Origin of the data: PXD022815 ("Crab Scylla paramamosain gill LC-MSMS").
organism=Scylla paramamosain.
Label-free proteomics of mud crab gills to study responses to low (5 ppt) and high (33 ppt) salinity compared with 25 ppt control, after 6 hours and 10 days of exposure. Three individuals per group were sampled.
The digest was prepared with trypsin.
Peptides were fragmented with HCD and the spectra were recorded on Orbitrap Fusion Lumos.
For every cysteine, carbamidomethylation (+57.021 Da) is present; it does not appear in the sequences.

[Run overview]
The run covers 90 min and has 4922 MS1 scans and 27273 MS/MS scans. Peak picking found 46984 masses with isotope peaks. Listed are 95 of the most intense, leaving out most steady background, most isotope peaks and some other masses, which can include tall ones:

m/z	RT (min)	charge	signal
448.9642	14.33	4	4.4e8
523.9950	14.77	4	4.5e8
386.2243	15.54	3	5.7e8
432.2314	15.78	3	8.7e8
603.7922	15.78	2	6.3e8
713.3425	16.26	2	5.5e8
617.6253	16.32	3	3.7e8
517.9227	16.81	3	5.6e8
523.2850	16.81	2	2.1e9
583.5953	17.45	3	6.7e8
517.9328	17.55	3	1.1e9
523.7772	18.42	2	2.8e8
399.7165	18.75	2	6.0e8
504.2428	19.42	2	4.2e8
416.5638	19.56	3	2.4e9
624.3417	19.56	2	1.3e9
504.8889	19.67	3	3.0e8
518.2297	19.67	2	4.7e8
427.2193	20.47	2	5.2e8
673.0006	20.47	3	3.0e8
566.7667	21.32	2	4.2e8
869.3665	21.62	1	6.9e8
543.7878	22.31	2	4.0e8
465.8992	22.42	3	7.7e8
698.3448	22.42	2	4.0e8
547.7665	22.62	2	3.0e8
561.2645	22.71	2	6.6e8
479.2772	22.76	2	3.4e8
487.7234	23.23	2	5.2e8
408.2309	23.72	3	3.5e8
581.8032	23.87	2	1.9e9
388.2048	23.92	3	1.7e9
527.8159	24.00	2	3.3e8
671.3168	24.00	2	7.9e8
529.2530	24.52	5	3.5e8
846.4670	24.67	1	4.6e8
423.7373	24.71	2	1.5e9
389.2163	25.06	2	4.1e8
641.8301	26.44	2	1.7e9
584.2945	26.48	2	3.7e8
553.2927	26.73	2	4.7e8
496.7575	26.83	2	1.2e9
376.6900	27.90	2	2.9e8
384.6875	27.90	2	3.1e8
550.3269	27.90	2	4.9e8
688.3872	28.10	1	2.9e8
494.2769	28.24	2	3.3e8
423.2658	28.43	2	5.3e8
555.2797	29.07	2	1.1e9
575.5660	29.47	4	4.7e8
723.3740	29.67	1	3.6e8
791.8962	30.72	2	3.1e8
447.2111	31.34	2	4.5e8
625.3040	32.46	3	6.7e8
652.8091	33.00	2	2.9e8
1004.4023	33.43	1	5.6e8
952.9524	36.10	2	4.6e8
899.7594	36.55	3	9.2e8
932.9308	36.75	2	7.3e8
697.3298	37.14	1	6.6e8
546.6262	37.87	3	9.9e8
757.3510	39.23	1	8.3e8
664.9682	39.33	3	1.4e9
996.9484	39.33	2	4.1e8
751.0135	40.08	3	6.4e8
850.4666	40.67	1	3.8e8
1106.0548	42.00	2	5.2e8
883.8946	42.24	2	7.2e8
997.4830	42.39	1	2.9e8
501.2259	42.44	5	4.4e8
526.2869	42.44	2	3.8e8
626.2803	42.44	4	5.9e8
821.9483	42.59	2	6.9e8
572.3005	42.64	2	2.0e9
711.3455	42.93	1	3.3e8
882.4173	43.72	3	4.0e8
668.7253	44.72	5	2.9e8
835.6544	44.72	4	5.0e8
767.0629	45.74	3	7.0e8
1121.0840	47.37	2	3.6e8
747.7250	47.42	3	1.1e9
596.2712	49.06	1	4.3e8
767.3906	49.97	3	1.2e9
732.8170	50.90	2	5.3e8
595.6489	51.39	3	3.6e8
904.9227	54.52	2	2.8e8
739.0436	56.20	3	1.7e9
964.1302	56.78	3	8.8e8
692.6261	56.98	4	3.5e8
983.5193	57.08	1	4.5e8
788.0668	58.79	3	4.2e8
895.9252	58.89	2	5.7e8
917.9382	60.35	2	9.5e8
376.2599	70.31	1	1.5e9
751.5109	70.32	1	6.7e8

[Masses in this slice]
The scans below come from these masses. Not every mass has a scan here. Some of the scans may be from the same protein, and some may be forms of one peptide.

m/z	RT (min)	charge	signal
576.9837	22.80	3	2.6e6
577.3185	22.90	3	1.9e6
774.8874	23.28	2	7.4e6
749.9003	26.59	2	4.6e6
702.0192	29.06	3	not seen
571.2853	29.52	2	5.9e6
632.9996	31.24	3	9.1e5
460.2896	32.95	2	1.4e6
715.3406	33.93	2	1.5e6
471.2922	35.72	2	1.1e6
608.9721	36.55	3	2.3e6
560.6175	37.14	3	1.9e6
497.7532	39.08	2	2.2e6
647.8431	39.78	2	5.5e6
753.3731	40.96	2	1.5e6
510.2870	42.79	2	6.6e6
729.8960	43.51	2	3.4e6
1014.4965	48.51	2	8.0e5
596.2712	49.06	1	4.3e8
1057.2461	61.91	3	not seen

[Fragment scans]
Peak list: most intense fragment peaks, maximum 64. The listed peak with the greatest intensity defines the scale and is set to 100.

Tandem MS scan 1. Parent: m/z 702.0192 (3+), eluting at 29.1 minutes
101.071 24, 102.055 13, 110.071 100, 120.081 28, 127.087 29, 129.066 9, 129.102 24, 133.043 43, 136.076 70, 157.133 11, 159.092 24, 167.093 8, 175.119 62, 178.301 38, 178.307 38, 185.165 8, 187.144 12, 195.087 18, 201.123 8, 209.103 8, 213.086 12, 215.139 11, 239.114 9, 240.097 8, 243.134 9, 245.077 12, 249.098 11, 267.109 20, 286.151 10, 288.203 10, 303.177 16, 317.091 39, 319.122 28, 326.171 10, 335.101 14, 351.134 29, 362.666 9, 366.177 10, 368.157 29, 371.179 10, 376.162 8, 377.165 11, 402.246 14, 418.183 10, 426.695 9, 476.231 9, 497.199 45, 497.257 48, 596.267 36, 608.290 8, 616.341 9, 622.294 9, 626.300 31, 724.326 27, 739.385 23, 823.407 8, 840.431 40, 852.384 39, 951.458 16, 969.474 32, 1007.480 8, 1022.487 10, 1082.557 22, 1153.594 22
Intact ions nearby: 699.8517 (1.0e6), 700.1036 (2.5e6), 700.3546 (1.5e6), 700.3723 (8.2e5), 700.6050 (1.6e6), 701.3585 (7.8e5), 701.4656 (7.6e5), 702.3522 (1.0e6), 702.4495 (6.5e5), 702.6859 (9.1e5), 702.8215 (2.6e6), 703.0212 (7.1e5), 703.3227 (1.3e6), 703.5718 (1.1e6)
Annotated peaks:
m/z 175.119: y1 +R
m/z 303.177: y2 +Q
m/z 497.257: y4 +GH
m/z 626.300: y5 +E
m/z 739.385: y6 +L
m/z 840.431: y7 +T
m/z 969.474: y8 +E
m/z 1082.557: y9 +L
m/z 1153.594: y10 +A
m/z 368.157: b3 +TEH
m/z 497.199: b4 +E
m/z 596.267: b5 +V
m/z 724.326: b6 +Q
m/z 362.666: b6++
m/z 852.384: b7 +Q
m/z 426.695: b7++
m/z 951.458: b8 +V
m/z 476.231: b8++
m/z 1022.487: b9 +A
m/z 286.151: y2-NH3
m/z 608.290: y5-H2O
m/z 823.407: y7-NH3
m/z 213.086: b2-H2O
m/z 240.097: b4-H2O++
m/z 418.183: b7-NH3++
m/z 167.093: internal-GH-CO
m/z 187.144: internal-TL-CO
m/z 195.087: internal-GH
m/z 215.139: internal-TL
m/z 239.114: internal-EH-CO
m/z 243.134: internal-LE
m/z 249.098: internal-EH-H2O
m/z 267.109: internal-EH
m/z 366.177: internal-HEV
m/z 101.071: imm. Q
m/z 102.055: imm. E
m/z 110.071: imm. H
Hits:
1. TEHEVQQVALETLEGHQR, 0.99
From: Flotillin-1 (V9I2Y8)

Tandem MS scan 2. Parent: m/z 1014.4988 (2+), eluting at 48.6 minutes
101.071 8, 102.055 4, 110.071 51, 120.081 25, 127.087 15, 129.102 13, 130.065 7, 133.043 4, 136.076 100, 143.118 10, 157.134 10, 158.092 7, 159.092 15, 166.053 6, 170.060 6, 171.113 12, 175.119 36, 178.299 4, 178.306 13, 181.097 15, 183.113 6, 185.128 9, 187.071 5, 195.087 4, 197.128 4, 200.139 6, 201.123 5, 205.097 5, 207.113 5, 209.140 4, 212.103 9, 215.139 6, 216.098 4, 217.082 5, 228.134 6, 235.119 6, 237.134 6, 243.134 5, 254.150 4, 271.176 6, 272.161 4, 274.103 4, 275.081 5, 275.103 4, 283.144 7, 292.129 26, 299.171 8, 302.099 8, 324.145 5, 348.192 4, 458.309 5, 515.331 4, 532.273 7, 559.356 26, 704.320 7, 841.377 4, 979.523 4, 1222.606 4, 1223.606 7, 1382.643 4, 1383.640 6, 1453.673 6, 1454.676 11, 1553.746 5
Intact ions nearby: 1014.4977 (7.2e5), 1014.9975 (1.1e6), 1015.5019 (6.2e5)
Annotated peaks:
m/z 175.119: y1 +R
m/z 458.309: y4 +GLI
m/z 559.356: y5 +T
m/z 979.523: y9
m/z 1222.606: y12 +GGE
m/z 1382.643: y13 +C
m/z 1453.673: y14 +A
m/z 185.128: b2 +AL
m/z 348.192: b3 +Y
m/z 158.092: y1-NH3
m/z 271.176: y2-NH3
m/z 157.134: a2
m/z 254.150: internal-TGL-H2O
m/z 272.161: internal-TGL
m/z 274.103: internal-TGD
m/z 275.081: internal-CGG
m/z 299.171: internal-QVA
m/z 101.071: imm. Q
m/z 102.055: imm. E
m/z 120.081: imm. F
m/z 133.043: imm. C(cam)
m/z 136.076: imm. Y
m/z 1383.640: y13 isotope
m/z 1454.676: y14 isotope
Hits:
1. ALYQVACGGEFTGDTGLIR, 0.99
From: Cubilin (O3P69_001286, A0AAW0URK2)

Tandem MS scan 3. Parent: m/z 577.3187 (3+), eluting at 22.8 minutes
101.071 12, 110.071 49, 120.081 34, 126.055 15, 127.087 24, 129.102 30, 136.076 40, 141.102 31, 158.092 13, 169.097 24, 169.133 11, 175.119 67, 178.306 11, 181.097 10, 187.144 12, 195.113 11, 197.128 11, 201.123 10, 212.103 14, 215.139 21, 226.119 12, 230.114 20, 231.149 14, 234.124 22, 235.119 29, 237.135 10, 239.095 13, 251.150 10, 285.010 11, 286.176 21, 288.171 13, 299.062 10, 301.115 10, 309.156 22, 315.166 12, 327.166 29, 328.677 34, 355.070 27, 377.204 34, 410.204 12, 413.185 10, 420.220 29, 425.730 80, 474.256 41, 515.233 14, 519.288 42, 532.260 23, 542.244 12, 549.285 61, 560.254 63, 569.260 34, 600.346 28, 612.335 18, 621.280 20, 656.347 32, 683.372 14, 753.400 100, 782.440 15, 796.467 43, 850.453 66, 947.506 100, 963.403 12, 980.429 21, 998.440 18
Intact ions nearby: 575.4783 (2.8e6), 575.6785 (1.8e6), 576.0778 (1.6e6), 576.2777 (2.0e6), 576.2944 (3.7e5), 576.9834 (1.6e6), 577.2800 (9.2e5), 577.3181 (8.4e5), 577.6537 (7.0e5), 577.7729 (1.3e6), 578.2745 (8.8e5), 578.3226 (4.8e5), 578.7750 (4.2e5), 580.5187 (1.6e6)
Annotated peaks:
m/z 175.119: y1 +R
m/z 420.220: y4 +TSG
m/z 519.288: y5 +V
m/z 656.347: y6 +H
m/z 328.677: y6++
m/z 753.400: y7 +P
m/z 377.204: y7++
m/z 850.453: y8 +P
m/z 425.730: y8++
m/z 947.506: y9 +P
m/z 474.256: y9++
m/z 169.097: b2 +AP
m/z 612.335: b6
m/z 683.372: b7 +A
m/z 782.440: b8 +V
m/z 158.092: y1-NH3
m/z 141.102: a2
m/z 169.133: internal-VP-CO
m/z 187.144: internal-TL-CO
m/z 195.113: internal-PP
m/z 197.128: internal-VP
m/z 201.123: internal-VT
m/z 212.103: internal-TQ-H2O
m/z 215.139: internal-TL
m/z 230.114: internal-TQ
m/z 235.119: internal-PH
m/z 237.135: internal-HV
m/z 286.176: internal-TLA
m/z 309.156: internal-PTQ-H2O
m/z 327.166: internal-PTQ
m/z 101.071: imm. Q
m/z 110.071: imm. H
Hits:
1. APTQTLAVPPPHVTSGR picked at isotope +1, 0.99
From: MATH domain-containing protein (O3P69_011886, A0AAW0SA75)

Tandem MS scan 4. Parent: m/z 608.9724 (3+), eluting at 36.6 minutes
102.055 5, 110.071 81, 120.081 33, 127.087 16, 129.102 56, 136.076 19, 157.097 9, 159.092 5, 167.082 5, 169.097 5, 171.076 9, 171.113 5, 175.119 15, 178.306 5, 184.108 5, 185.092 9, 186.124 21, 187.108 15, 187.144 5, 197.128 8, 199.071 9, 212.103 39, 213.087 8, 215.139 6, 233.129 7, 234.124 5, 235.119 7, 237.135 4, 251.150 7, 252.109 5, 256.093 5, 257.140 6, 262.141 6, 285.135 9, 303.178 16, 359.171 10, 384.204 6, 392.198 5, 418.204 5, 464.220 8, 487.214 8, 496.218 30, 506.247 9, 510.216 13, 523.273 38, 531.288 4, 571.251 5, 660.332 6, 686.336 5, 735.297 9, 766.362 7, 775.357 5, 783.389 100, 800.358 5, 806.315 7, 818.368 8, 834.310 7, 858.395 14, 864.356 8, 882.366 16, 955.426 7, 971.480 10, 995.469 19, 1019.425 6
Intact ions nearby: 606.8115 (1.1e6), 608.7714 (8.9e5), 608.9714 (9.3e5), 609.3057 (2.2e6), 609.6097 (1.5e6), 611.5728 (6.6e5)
Annotated peaks:
m/z 175.119: y1 +R
m/z 523.273: y4 +PHN
m/z 262.141: y4++
m/z 686.336: y5 +Y
m/z 783.389: y6 +P
m/z 392.198: y6++
m/z 995.469: y8 +PD
m/z 157.097: b2 +GV
m/z 506.247: y4-NH3
m/z 766.362: y6-NH3
m/z 129.102: a2
m/z 184.108: internal-PN-CO
m/z 185.092: internal-PD-CO
m/z 187.144: internal-IT-CO
m/z 197.128: internal-IT-H2O
m/z 212.103: internal-PN
m/z 213.087: internal-PD
m/z 215.139: internal-IT
m/z 235.119: internal-PH
m/z 252.109: internal-HN
m/z 359.171: internal-PNF
m/z 571.251: internal-PNFPD
m/z 110.071: imm. H
m/z 120.081: imm. F
m/z 136.076: imm. Y
Hits:
1. GVITTPNFPDPYPHNR, 0.90
From: Cubilin (O3P69_001286, A0AAW0URK2)

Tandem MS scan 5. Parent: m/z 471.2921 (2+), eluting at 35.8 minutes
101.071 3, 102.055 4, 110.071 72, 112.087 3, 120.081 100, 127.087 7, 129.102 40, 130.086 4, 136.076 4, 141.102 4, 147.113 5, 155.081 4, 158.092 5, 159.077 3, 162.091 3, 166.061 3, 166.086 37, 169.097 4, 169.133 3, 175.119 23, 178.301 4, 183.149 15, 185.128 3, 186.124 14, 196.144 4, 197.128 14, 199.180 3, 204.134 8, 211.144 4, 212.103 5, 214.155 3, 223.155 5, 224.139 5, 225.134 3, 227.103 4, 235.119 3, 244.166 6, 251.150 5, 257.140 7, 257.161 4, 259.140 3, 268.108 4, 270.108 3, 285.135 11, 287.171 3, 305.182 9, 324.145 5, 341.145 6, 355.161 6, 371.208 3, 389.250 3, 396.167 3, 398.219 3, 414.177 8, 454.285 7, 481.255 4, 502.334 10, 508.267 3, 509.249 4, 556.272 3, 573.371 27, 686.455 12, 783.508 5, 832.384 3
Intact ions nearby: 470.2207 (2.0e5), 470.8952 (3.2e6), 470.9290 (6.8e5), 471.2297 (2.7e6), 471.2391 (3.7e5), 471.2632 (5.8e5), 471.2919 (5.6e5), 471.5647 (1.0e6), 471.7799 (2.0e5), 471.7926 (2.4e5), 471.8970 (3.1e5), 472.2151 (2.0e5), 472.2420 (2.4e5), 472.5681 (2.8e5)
Annotated peaks:
m/z 175.119: y1 +R
m/z 389.250: y3 +LT
m/z 502.334: y4 +L
m/z 573.371: y5 +A
m/z 686.455: y6 +I
m/z 783.508: y7 +P
m/z 159.077: b2 +TG
m/z 158.092: y1-NH3
m/z 259.140: y2-NH3
m/z 112.087: imm. R-NH3
Hits:
1. TGPIALLTR, 0.99
From: Carboxylesterase type B domain-containing protein (O3P69_017223, A0AAW0TY17)

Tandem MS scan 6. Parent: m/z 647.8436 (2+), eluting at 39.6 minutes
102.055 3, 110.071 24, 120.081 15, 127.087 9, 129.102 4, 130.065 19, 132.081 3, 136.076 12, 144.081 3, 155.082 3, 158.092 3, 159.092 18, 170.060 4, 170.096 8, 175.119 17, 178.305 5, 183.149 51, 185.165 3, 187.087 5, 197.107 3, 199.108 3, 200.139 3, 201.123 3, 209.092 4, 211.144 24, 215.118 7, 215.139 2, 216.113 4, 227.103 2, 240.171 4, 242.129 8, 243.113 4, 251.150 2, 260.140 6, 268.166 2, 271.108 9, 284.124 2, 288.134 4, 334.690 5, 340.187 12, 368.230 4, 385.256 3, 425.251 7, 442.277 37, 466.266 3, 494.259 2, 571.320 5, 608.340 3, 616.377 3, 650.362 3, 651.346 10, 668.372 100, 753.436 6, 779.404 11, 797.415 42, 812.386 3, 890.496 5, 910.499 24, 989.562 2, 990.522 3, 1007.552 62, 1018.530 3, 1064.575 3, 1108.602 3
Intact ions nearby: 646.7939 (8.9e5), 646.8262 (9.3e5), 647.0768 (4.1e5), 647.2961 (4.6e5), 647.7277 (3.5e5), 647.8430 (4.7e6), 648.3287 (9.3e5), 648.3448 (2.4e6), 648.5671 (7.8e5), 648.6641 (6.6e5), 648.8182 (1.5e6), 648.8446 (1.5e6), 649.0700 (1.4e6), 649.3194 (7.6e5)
Annotated peaks:
m/z 175.119: y1 +R
m/z 385.256: y3 +PL
m/z 442.277: y4 +G
m/z 571.320: y5 +E
m/z 668.372: y6 +P
m/z 334.690: y6++
m/z 797.415: y7 +E
m/z 910.499: y8 +I
m/z 1007.552: y9 +P
m/z 1108.602: y10 +T
m/z 288.134: b2 +WT
m/z 158.092: y1-NH3
m/z 368.230: y3-NH3
m/z 425.251: y4-NH3
m/z 650.362: y6-H2O
m/z 651.346: y6-NH3
m/z 779.404: y7-H2O
m/z 990.522: y9-NH3
m/z 260.140: a2
m/z 127.087: internal-GP-CO
m/z 155.082: internal-GP
m/z 183.149: internal-PI-CO
m/z 199.108: internal-TP
m/z 209.092: internal-EP-H2O
m/z 211.144: internal-PI
m/z 227.103: internal-EP
m/z 268.166: internal-GPL
m/z 284.124: internal-PEG
m/z 340.187: internal-PIE
m/z 494.259: internal-PEGPL
m/z 102.055: imm. E
m/z 159.092: imm. W
Hits:
1. WTPIEPEGPLR, 0.99
From: Carboxylesterase type B domain-containing protein (O3P69_017223, A0AAW0TY17)

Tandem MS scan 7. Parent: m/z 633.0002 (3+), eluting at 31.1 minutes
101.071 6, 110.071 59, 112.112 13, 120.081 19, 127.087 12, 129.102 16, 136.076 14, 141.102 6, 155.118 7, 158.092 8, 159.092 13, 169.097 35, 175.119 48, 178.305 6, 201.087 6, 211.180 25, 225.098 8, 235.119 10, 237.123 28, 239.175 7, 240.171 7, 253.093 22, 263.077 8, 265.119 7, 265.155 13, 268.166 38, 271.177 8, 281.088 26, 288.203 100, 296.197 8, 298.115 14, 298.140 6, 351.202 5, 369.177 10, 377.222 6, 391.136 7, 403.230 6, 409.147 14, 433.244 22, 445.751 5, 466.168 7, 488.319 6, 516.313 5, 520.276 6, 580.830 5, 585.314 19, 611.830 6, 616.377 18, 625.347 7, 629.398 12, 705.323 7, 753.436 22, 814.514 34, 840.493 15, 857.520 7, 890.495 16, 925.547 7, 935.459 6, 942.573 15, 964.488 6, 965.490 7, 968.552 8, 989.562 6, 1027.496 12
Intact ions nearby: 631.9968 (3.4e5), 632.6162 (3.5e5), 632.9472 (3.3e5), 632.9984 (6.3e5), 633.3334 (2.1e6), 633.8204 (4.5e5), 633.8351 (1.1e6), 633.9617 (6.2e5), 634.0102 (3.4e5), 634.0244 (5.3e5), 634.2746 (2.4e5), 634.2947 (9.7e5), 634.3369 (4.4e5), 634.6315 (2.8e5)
Annotated peaks: no ion series assigned
Hits: no confident match

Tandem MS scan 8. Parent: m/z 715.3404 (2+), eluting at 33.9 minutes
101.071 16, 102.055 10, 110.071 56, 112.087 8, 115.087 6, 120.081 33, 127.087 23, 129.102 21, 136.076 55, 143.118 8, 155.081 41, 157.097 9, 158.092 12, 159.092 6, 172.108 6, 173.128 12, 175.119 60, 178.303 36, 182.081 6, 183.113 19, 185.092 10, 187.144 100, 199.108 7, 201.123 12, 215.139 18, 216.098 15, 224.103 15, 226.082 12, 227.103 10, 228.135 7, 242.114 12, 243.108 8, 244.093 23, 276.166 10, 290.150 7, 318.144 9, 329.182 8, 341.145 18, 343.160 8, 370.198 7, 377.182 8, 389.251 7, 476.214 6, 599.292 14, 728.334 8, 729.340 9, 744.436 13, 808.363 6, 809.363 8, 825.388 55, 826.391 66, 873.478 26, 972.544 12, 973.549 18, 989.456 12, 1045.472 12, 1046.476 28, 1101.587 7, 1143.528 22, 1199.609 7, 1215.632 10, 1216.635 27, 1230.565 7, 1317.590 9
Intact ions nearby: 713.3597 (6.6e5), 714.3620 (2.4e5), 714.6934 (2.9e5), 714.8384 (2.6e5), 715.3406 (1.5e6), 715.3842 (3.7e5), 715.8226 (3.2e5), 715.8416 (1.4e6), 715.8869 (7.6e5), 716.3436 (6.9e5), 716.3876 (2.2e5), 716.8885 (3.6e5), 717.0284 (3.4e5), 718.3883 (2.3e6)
Annotated peaks:
m/z 175.119: y1 +R
m/z 599.292: y4 +NYF
m/z 728.334: y5 +E
m/z 825.388: y6 +P
m/z 1045.472: y8 +GY
m/z 201.123: b2 +IS
m/z 158.092: y1-NH3
m/z 808.363: y6-NH3
m/z 183.113: b2-H2O
m/z 173.128: a2
m/z 224.103: internal-SPG-H2O
m/z 242.114: internal-SPG
m/z 318.144: internal-PGY
m/z 341.145: internal-PEN
m/z 102.055: imm. E
m/z 112.087: imm. R-NH3
m/z 120.081: imm. F
m/z 136.076: imm. Y
Hits:
1. ISSPGYPENYFR, 0.99
From: Cubilin (O3P69_001286, A0AAW0URK2)

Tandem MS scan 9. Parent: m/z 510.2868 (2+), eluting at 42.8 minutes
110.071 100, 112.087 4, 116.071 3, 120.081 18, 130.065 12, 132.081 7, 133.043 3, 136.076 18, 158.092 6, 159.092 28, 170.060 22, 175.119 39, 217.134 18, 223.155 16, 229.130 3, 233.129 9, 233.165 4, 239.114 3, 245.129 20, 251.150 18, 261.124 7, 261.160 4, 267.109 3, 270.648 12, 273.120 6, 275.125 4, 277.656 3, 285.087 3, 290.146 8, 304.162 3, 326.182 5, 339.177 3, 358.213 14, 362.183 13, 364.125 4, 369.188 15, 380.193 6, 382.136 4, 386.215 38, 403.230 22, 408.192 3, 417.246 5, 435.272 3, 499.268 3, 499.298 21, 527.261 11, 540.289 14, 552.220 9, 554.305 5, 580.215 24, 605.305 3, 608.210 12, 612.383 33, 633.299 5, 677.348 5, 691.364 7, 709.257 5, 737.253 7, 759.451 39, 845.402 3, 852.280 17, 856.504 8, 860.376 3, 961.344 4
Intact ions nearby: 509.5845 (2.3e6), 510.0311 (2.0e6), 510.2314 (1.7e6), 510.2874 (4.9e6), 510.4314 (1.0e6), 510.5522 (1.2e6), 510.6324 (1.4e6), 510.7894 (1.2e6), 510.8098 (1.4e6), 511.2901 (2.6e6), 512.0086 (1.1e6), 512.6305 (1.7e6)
Annotated peaks:
m/z 175.119: y1 +R
m/z 386.215: y4 +PGG
m/z 499.298: y5 +L
m/z 612.383: y6 +L
m/z 759.451: y7 +F
m/z 856.504: y8 +P
m/z 261.124: b2 +YP
m/z 408.192: b3 +F
m/z 158.092: y1-NH3
m/z 369.188: y4-NH3
m/z 233.129: a2
m/z 380.193: a3
m/z 358.213: internal-PFL
m/z 112.087: imm. R-NH3
m/z 120.081: imm. F
m/z 136.076: imm. Y
Hits:
1. YPFLLPGGR, 0.99
From: Cubilin (O3P69_001286, A0AAW0URK2)

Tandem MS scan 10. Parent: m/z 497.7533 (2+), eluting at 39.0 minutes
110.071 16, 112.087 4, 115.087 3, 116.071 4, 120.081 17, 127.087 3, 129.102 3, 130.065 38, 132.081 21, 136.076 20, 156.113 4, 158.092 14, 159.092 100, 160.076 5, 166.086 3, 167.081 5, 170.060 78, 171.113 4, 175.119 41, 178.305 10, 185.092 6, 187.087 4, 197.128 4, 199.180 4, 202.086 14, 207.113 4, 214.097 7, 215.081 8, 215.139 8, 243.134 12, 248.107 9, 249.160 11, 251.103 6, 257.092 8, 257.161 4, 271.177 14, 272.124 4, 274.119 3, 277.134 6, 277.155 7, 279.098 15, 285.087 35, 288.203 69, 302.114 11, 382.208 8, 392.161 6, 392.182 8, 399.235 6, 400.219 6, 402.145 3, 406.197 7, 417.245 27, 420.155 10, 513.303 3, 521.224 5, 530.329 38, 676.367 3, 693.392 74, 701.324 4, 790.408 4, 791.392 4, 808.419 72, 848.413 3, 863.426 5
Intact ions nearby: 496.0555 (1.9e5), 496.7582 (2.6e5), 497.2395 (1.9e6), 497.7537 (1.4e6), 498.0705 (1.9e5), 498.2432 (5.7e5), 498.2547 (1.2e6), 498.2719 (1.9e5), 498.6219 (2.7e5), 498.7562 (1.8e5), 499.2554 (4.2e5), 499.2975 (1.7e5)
Annotated peaks:
m/z 175.119: y1 +R
m/z 288.203: y2 +I
m/z 417.245: y3 +E
m/z 530.329: y4 +I
m/z 693.392: y5 +Y
m/z 808.419: y6 +D
m/z 302.114: b2 +WD
m/z 158.092: y1-NH3
m/z 271.177: y2-NH3
m/z 399.235: y3-H2O
m/z 400.219: y3-NH3
m/z 513.303: y4-NH3
m/z 676.367: y5-NH3
m/z 790.408: y6-H2O
m/z 791.392: y6-NH3
m/z 274.119: a2
m/z 215.139: internal-IE-CO
m/z 243.134: internal-IE
m/z 249.160: internal-YI-CO
m/z 251.103: internal-DY-CO
m/z 277.155: internal-YI
m/z 279.098: internal-DY
m/z 392.182: internal-DYI
m/z 406.197: internal-YIE
m/z 521.224: internal-DYIE
m/z 112.087: imm. R-NH3
m/z 136.076: imm. Y
m/z 159.092: imm. W
Hits:
1. WDYIEIR, 0.99
From: Cubilin (O3P69_001286, A0AAW0URK2)

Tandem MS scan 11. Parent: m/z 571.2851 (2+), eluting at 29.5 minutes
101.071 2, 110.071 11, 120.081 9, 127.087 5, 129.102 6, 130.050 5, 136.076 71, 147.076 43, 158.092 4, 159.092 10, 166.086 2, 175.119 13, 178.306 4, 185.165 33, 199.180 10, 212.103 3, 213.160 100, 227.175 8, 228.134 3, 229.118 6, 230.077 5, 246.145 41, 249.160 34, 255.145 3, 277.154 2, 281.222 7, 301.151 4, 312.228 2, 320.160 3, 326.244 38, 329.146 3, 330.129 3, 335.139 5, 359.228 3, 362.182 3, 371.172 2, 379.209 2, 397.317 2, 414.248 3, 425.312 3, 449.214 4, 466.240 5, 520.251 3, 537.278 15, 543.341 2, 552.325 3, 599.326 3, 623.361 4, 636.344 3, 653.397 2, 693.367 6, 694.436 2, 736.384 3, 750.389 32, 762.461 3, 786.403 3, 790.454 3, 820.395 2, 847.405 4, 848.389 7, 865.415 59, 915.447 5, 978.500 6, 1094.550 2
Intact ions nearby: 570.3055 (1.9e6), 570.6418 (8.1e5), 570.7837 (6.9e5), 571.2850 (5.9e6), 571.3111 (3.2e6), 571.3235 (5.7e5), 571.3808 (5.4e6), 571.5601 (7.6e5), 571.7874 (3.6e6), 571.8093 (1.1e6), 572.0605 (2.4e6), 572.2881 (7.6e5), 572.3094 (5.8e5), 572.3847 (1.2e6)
Annotated peaks:
m/z 175.119: y1 +R
m/z 379.209: y3 +GF
m/z 466.240: y4 +S
m/z 537.278: y5 +A
m/z 636.344: y6 +V
m/z 693.367: y7 +G
m/z 750.389: y8 +G
m/z 865.415: y9 +N(+0.98)
m/z 978.500: y10 +L
m/z 277.154: b2 +YL
m/z 158.092: y1-NH3
m/z 362.182: y3-NH3
m/z 449.214: y4-NH3
m/z 520.251: y5-NH3
m/z 847.405: y9-H2O
m/z 848.389: y9-NH3
m/z 249.160: a2
m/z 228.134: internal-GVA
m/z 229.118: internal-LN(+0.98)
m/z 230.077: internal-N(+0.98)GG
m/z 329.146: internal-N(+0.98)GGV
m/z 120.081: imm. F
m/z 136.076: imm. Y
Hits:
1. YLN(+0.98)GGVASGFR, 0.99
From: Gelsolin-like domain-containing protein (O3P69_013724, A0AAW0SQM4)

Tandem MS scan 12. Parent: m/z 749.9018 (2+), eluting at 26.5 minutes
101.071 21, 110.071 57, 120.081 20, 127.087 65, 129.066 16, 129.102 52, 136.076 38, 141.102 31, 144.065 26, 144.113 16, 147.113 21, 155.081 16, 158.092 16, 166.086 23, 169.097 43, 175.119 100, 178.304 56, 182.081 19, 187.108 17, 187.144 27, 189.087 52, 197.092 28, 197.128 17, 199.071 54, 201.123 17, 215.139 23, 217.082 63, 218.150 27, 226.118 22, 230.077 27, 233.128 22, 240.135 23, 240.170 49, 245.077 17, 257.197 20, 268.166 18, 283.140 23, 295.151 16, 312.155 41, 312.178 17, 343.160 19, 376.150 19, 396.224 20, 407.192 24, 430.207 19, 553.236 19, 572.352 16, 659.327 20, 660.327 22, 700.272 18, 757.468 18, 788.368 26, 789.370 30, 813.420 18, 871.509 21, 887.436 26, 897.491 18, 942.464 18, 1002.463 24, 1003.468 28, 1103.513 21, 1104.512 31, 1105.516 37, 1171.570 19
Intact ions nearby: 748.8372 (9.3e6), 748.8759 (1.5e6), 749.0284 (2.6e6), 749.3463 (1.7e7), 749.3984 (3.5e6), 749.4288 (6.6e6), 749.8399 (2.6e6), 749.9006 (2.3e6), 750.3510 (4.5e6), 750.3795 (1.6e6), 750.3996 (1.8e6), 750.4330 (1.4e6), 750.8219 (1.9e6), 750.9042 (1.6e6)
Annotated peaks: no ion series assigned
Hits: no confident match

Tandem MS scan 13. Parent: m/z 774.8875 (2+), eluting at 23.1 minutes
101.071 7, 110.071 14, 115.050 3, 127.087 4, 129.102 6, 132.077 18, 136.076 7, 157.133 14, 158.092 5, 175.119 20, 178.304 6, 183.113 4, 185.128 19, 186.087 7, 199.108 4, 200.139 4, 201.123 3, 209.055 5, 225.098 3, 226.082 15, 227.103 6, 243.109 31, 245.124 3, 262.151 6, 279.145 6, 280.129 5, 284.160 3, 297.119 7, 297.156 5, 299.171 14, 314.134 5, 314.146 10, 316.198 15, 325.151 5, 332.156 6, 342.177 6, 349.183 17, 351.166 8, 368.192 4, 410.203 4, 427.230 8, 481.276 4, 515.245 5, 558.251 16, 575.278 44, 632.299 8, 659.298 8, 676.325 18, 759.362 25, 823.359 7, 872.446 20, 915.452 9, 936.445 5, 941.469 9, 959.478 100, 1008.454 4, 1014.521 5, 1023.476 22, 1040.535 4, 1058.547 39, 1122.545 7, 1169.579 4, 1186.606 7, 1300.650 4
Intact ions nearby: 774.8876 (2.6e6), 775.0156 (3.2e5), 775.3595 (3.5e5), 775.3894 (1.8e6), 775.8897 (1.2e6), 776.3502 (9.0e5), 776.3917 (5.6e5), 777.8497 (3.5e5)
Annotated peaks:
m/z 175.119: y1 +R
m/z 262.151: y2 +S
m/z 349.183: y3 +S
m/z 575.278: y5 +PE
m/z 676.325: y6 +T
m/z 823.359: y7 +M(+15.99)
m/z 936.445: y8 +L
m/z 1023.476: y9 +S
m/z 1122.545: y10 +V
m/z 185.128: b2 +LA
m/z 299.171: b3 +N
m/z 427.230: b4 +Q
m/z 158.092: y1-NH3
m/z 245.124: y2-NH3
m/z 332.156: y3-NH3
m/z 558.251: y5-NH3
m/z 659.298: y6-NH3
m/z 759.362: y7-CH4SO
m/z 872.446: y8-CH4SO
m/z 959.478: y9-CH4SO
m/z 1058.547: y10-CH4SO
m/z 1186.606: y11-CH4SO
m/z 1300.650: y12-CH4SO
m/z 410.203: b4-NH3
m/z 157.133: a2
m/z 314.134: internal-PES
m/z 314.146: internal-ANQ
m/z 342.177: internal-NQV
m/z 101.071: imm. Q
Hits:
1. LANQVSLM(+15.99)TPESSR, 0.99
From: Cubilin (O3P69_001286, A0AAW0URK2)

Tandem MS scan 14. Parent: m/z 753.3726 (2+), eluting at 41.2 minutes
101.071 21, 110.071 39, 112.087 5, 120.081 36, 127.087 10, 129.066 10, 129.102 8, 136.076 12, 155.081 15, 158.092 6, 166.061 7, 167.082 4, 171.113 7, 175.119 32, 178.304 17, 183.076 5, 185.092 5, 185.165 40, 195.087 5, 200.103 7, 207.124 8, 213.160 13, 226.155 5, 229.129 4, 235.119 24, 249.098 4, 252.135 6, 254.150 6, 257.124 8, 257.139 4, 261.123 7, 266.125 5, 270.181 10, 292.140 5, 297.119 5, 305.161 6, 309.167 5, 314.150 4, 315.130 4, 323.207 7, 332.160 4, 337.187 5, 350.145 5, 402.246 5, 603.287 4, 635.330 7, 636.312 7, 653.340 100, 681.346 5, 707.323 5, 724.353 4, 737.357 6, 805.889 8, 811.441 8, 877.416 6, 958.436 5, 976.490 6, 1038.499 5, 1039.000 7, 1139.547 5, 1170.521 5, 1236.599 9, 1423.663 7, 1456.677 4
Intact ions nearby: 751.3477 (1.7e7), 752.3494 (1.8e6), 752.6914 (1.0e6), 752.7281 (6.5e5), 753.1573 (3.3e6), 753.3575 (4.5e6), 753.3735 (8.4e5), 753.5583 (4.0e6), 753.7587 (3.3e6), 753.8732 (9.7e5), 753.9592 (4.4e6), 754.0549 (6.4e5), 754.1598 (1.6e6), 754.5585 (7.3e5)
Annotated peaks:
m/z 175.119: y1 +R
m/z 877.416: y7
m/z 976.490: y8 +V
m/z 1139.547: y9 +Y
m/z 1236.599: y10 +P
m/z 158.092: y1-NH3
m/z 155.081: b2-H2O
m/z 252.135: b3-H2O
m/z 112.087: imm. R-NH3
m/z 136.076: imm. Y
Hits:
1. TAPPYVINWSSDR, 0.90
From: MATH domain-containing protein (O3P69_011886, A0AAW0SA75)

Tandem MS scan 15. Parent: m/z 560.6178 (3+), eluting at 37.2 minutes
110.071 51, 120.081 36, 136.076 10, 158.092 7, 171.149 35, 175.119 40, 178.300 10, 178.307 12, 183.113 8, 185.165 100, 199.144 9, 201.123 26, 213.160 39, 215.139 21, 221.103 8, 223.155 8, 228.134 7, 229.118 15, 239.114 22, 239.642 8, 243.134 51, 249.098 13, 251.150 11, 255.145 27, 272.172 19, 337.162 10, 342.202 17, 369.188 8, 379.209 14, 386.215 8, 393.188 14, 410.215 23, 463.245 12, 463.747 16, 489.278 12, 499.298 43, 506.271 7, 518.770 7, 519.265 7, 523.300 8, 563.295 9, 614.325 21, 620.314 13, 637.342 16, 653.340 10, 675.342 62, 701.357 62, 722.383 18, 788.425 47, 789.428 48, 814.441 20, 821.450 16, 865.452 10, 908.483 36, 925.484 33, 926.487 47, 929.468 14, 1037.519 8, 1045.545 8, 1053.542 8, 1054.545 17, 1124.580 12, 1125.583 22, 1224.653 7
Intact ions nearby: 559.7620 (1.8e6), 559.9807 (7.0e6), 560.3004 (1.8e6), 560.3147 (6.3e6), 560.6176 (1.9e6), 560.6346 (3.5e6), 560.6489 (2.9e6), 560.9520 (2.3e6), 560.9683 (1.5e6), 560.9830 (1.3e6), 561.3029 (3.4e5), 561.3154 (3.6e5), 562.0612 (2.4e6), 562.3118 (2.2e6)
Annotated peaks:
m/z 175.119: y1 +R
m/z 379.209: y3 +GF
m/z 722.383: y6 +TLE
m/z 821.450: y7 +V
m/z 908.483: y8 +S
m/z 1045.545: y9 +H
m/z 199.144: b2 +VV
m/z 158.092: y1-NH3
m/z 171.149: a2
m/z 110.071: imm. H
m/z 120.081: imm. F
Hits:
1. VVFSSDHSVTLEGFR, 0.99
From: Cubilin (O3P69_001286, A0AAW0URK2)

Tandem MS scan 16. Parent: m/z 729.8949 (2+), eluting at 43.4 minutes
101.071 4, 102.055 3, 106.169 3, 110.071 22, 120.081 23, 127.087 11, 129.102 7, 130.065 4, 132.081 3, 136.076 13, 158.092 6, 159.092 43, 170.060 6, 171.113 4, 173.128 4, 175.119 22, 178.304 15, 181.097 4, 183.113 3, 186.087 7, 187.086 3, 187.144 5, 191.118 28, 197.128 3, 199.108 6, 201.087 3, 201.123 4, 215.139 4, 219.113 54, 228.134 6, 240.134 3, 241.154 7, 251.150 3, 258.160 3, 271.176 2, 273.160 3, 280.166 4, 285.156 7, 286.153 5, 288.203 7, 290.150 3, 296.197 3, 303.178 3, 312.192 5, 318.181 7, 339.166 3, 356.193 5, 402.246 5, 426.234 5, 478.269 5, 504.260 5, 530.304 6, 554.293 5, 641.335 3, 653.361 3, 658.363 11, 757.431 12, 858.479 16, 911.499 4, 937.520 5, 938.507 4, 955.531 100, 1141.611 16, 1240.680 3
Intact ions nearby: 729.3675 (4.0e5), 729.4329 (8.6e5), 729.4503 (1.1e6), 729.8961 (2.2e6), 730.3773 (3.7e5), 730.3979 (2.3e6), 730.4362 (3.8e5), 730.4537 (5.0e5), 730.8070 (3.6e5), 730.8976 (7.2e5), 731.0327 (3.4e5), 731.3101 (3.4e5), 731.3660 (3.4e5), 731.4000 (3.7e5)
Annotated peaks:
m/z 175.119: y1 +R
m/z 303.178: y2 +Q
m/z 402.246: y3 +V
m/z 530.304: y4 +Q
m/z 658.363: y5 +Q
m/z 757.431: y6 +V
m/z 858.479: y7 +T
m/z 955.531: y8 +P
m/z 478.269: y8++
m/z 1141.611: y9 +W
m/z 1240.680: y10 +V
m/z 219.113: b2 +AF
m/z 318.181: b3 +V
m/z 504.260: b4 +W
m/z 158.092: y1-NH3
m/z 286.153: y2-NH3
m/z 641.335: y5-NH3
m/z 937.520: y8-H2O
m/z 938.507: y8-NH3
m/z 191.118: a2
m/z 171.113: internal-PT-CO
m/z 173.128: internal-TV-CO
m/z 181.097: internal-PT-H2O
m/z 183.113: internal-TV-H2O
m/z 199.108: internal-PT
m/z 201.123: internal-TV
m/z 228.134: internal-VQ
m/z 356.193: internal-VQQ
m/z 426.234: internal-PTVQ
m/z 554.293: internal-PTVQQ
m/z 653.361: internal-PTVQQV
m/z 101.071: imm. Q
m/z 120.081: imm. F
m/z 159.092: imm. W
Hits:
1. AFVWPTVQQVQR, 0.99
From: Flotillin-1 (V9I2Y8)

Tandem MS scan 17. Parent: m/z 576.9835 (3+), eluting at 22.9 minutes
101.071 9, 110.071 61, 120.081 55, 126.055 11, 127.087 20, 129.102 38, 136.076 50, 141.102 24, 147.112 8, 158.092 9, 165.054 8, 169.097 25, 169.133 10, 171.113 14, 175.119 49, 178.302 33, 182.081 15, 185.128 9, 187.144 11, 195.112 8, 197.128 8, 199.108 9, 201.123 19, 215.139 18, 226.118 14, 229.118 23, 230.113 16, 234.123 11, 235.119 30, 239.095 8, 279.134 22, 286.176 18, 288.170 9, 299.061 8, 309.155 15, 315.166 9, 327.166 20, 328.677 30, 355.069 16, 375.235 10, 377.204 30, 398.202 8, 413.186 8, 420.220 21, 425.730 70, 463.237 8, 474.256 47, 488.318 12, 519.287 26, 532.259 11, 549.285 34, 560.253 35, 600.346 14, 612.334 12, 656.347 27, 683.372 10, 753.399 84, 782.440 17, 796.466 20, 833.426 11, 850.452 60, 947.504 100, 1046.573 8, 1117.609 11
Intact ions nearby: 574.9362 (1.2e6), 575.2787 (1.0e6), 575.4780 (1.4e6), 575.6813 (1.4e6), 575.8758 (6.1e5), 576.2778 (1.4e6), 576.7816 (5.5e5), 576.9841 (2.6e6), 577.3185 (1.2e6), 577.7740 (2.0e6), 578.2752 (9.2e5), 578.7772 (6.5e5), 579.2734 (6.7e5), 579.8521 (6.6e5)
Annotated peaks:
m/z 175.119: y1 +R
m/z 420.220: y4 +TSG
m/z 519.287: y5 +V
m/z 656.347: y6 +H
m/z 328.677: y6++
m/z 753.399: y7 +P
m/z 377.204: y7++
m/z 850.452: y8 +P
m/z 425.730: y8++
m/z 947.504: y9 +P
m/z 474.256: y9++
m/z 1046.573: y10 +V
m/z 1117.609: y11 +A
m/z 169.097: b2 +AP
m/z 398.202: b4 +TQ
m/z 612.334: b6 +TL
m/z 683.372: b7 +A
m/z 782.440: b8 +V
m/z 158.092: y1-NH3
m/z 833.426: y8-NH3
m/z 141.102: a2
m/z 169.133: internal-VP-CO
m/z 171.113: internal-AV
m/z 185.128: internal-LA
m/z 187.144: internal-TL-CO
m/z 195.112: internal-PP
m/z 197.128: internal-VP
m/z 199.108: internal-PT
m/z 201.123: internal-VT
m/z 215.139: internal-TL
m/z 230.113: internal-TQ
m/z 235.119: internal-PH
m/z 286.176: internal-TLA
m/z 309.155: internal-PTQ-H2O
m/z 327.166: internal-PTQ
m/z 101.071: imm. Q
m/z 110.071: imm. H
Hits:
1. APTQTLAVPPPHVTSGR, 0.99
From: MATH domain-containing protein (O3P69_011886, A0AAW0SA75)

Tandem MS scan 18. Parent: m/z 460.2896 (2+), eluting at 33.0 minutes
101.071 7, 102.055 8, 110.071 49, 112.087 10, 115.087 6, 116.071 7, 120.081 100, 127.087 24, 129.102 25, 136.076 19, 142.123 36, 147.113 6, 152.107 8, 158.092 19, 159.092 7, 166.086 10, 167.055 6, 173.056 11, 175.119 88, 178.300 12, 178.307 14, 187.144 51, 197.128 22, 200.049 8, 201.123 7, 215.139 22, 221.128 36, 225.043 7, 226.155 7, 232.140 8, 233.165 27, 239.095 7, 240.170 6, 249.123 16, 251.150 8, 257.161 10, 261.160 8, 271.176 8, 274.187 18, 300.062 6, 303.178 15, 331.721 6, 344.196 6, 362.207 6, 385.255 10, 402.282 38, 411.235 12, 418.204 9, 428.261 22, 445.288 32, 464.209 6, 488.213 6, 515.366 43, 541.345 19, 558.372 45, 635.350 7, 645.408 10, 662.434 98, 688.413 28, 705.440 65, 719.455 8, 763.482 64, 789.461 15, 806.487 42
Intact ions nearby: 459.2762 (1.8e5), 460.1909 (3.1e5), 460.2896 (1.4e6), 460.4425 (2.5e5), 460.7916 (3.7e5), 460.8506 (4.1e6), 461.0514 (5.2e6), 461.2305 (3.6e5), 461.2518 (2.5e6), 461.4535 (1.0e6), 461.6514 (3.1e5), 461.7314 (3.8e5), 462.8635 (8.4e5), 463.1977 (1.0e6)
Annotated peaks:
m/z 175.119: y1 +R
m/z 274.187: y2 +V
m/z 445.288: y3 +K(+43.01)
m/z 558.372: y4 +I
m/z 705.440: y5 +F
m/z 806.487: y6 +T
m/z 215.139: b2 +IT
m/z 362.207: b3 +F
m/z 158.092: y1-NH3
m/z 257.161: y2-NH3
m/z 428.261: y3-NH3
m/z 541.345: y4-NH3
m/z 271.176: y4-NH3++
m/z 688.413: y5-NH3
m/z 789.461: y6-NH3
m/z 197.128: b2-H2O
m/z 344.196: b3-H2O
m/z 187.144: a2
m/z 221.128: internal-TF-CO
m/z 233.165: internal-FI-CO
m/z 249.123: internal-TF
m/z 261.160: internal-FI
m/z 112.087: imm. R-NH3
m/z 120.081: imm. F
Hits:
1. ITFIK(+43.01)VR, 0.90
From: Cubilin (O3P69_001286, A0AAW0URK2)

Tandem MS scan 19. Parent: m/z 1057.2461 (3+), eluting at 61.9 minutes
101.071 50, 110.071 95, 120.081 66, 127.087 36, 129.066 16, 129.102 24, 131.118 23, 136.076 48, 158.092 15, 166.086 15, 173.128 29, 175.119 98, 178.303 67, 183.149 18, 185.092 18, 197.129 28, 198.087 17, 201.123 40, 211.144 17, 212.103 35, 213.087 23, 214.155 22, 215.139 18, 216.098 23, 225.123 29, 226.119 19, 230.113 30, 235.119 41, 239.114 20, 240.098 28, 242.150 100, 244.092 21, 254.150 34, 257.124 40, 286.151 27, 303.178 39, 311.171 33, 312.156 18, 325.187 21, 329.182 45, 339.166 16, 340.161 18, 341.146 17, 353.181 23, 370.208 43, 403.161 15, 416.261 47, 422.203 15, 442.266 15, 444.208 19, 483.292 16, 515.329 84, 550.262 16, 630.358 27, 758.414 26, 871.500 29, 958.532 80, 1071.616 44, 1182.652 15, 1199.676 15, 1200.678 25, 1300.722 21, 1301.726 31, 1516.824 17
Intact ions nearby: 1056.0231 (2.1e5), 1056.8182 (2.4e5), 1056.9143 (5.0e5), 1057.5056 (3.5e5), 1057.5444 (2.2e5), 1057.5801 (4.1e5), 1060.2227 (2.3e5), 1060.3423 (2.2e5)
Annotated peaks:
m/z 175.119: y1 +R
m/z 303.178: y2 +Q
m/z 416.261: y3 +I
m/z 515.329: y4 +V
m/z 630.358: y5 +D
m/z 758.414: y6 +Q
m/z 871.500: y7 +L
m/z 958.532: y8 +S
m/z 1071.616: y9 +L
m/z 1199.676: y10 +Q
m/z 1300.722: y11 +T
m/z 242.150: b2 +LQ
m/z 370.208: b3 +Q
m/z 483.292: b4 +L
m/z 158.092: y1-NH3
m/z 286.151: y2-NH3
m/z 1182.652: y10-NH3
m/z 225.123: b2-NH3
m/z 353.181: b3-NH3
m/z 214.155: a2
m/z 311.171: internal-LNT-H2O
m/z 329.182: internal-LNT
m/z 442.266: internal-LNTL
m/z 444.208: internal-SLQD
m/z 101.071: imm. Q
m/z 1200.678: y10 isotope
m/z 1301.726: y11 isotope
Hits:
1. LQQLNTLLASLQQTTSQTQLSLQDVIQR picked at isotope +1, 0.98
From: Cubilin (O3P69_001286, A0AAW0URK2)

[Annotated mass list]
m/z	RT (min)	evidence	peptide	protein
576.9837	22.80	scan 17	APTQTLAVPPPHVTSGR	MATH domain-containing protein (A0AAW0SA75)
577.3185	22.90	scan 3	APTQTLAVPPPHVTSGR picked at isotope +1	MATH domain-containing protein (A0AAW0SA75)
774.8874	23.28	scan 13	LANQVSLM(+15.99)TPESSR	Cubilin (A0AAW0URK2)
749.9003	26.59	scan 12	not assigned	-
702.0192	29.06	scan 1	TEHEVQQVALETLEGHQR	Flotillin-1 (V9I2Y8)
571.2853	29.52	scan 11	YLN(+0.98)GGVASGFR	Gelsolin-like domain-containing protein (A0AAW0SQM4)
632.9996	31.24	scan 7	not assigned	-
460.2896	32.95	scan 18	ITFIK(+43.01)VR	Cubilin (A0AAW0URK2)
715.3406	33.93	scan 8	ISSPGYPENYFR	Cubilin (A0AAW0URK2)
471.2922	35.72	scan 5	TGPIALLTR	Carboxylesterase type B domain-containing protein (A0AAW0TY17)
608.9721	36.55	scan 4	GVITTPNFPDPYPHNR	Cubilin (A0AAW0URK2)
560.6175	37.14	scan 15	VVFSSDHSVTLEGFR	Cubilin (A0AAW0URK2)
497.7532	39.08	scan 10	WDYIEIR	Cubilin (A0AAW0URK2)
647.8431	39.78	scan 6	WTPIEPEGPLR	Carboxylesterase type B domain-containing protein (A0AAW0TY17)
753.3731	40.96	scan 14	TAPPYVINWSSDR	MATH domain-containing protein (A0AAW0SA75)
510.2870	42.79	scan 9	YPFLLPGGR	Cubilin (A0AAW0URK2)
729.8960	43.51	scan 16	AFVWPTVQQVQR	Flotillin-1 (V9I2Y8)
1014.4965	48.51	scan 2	ALYQVACGGEFTGDTGLIR	Cubilin (A0AAW0URK2)
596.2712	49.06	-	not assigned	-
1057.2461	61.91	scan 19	LQQLNTLLASLQQTTSQTQLSLQDVIQR picked at isotope +1	Cubilin (A0AAW0URK2)

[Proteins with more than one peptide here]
- Scans 1 and 16: 2 peptides of Flotillin-1 (V9I2Y8). These scans cover residues 32-43 and 95-112 of its 426 residues.
- Scans 2, 4, 8, 9, 10, 13, 15, 18 and 19: 9 peptides of Cubilin (O3P69_001286, A0AAW0URK2). These scans cover residues 759-772, 775-802, 1517-1523, 1569-1587, 2056-2071, 2870-2881, 3431-3437, 3893-3907 and 4129-4137 of its 4429 residues.
- Scans 3, 14 and 17: 2 peptides of MATH domain-containing protein (O3P69_011886, A0AAW0SA75). These scans cover residues 380-392 and 396-412 of its 457 residues.
- Scans 5 and 6: 2 peptides of Carboxylesterase type B domain-containing protein (O3P69_017223, A0AAW0TY17). These scans cover residues 351-359 and 500-510 of its 551 residues.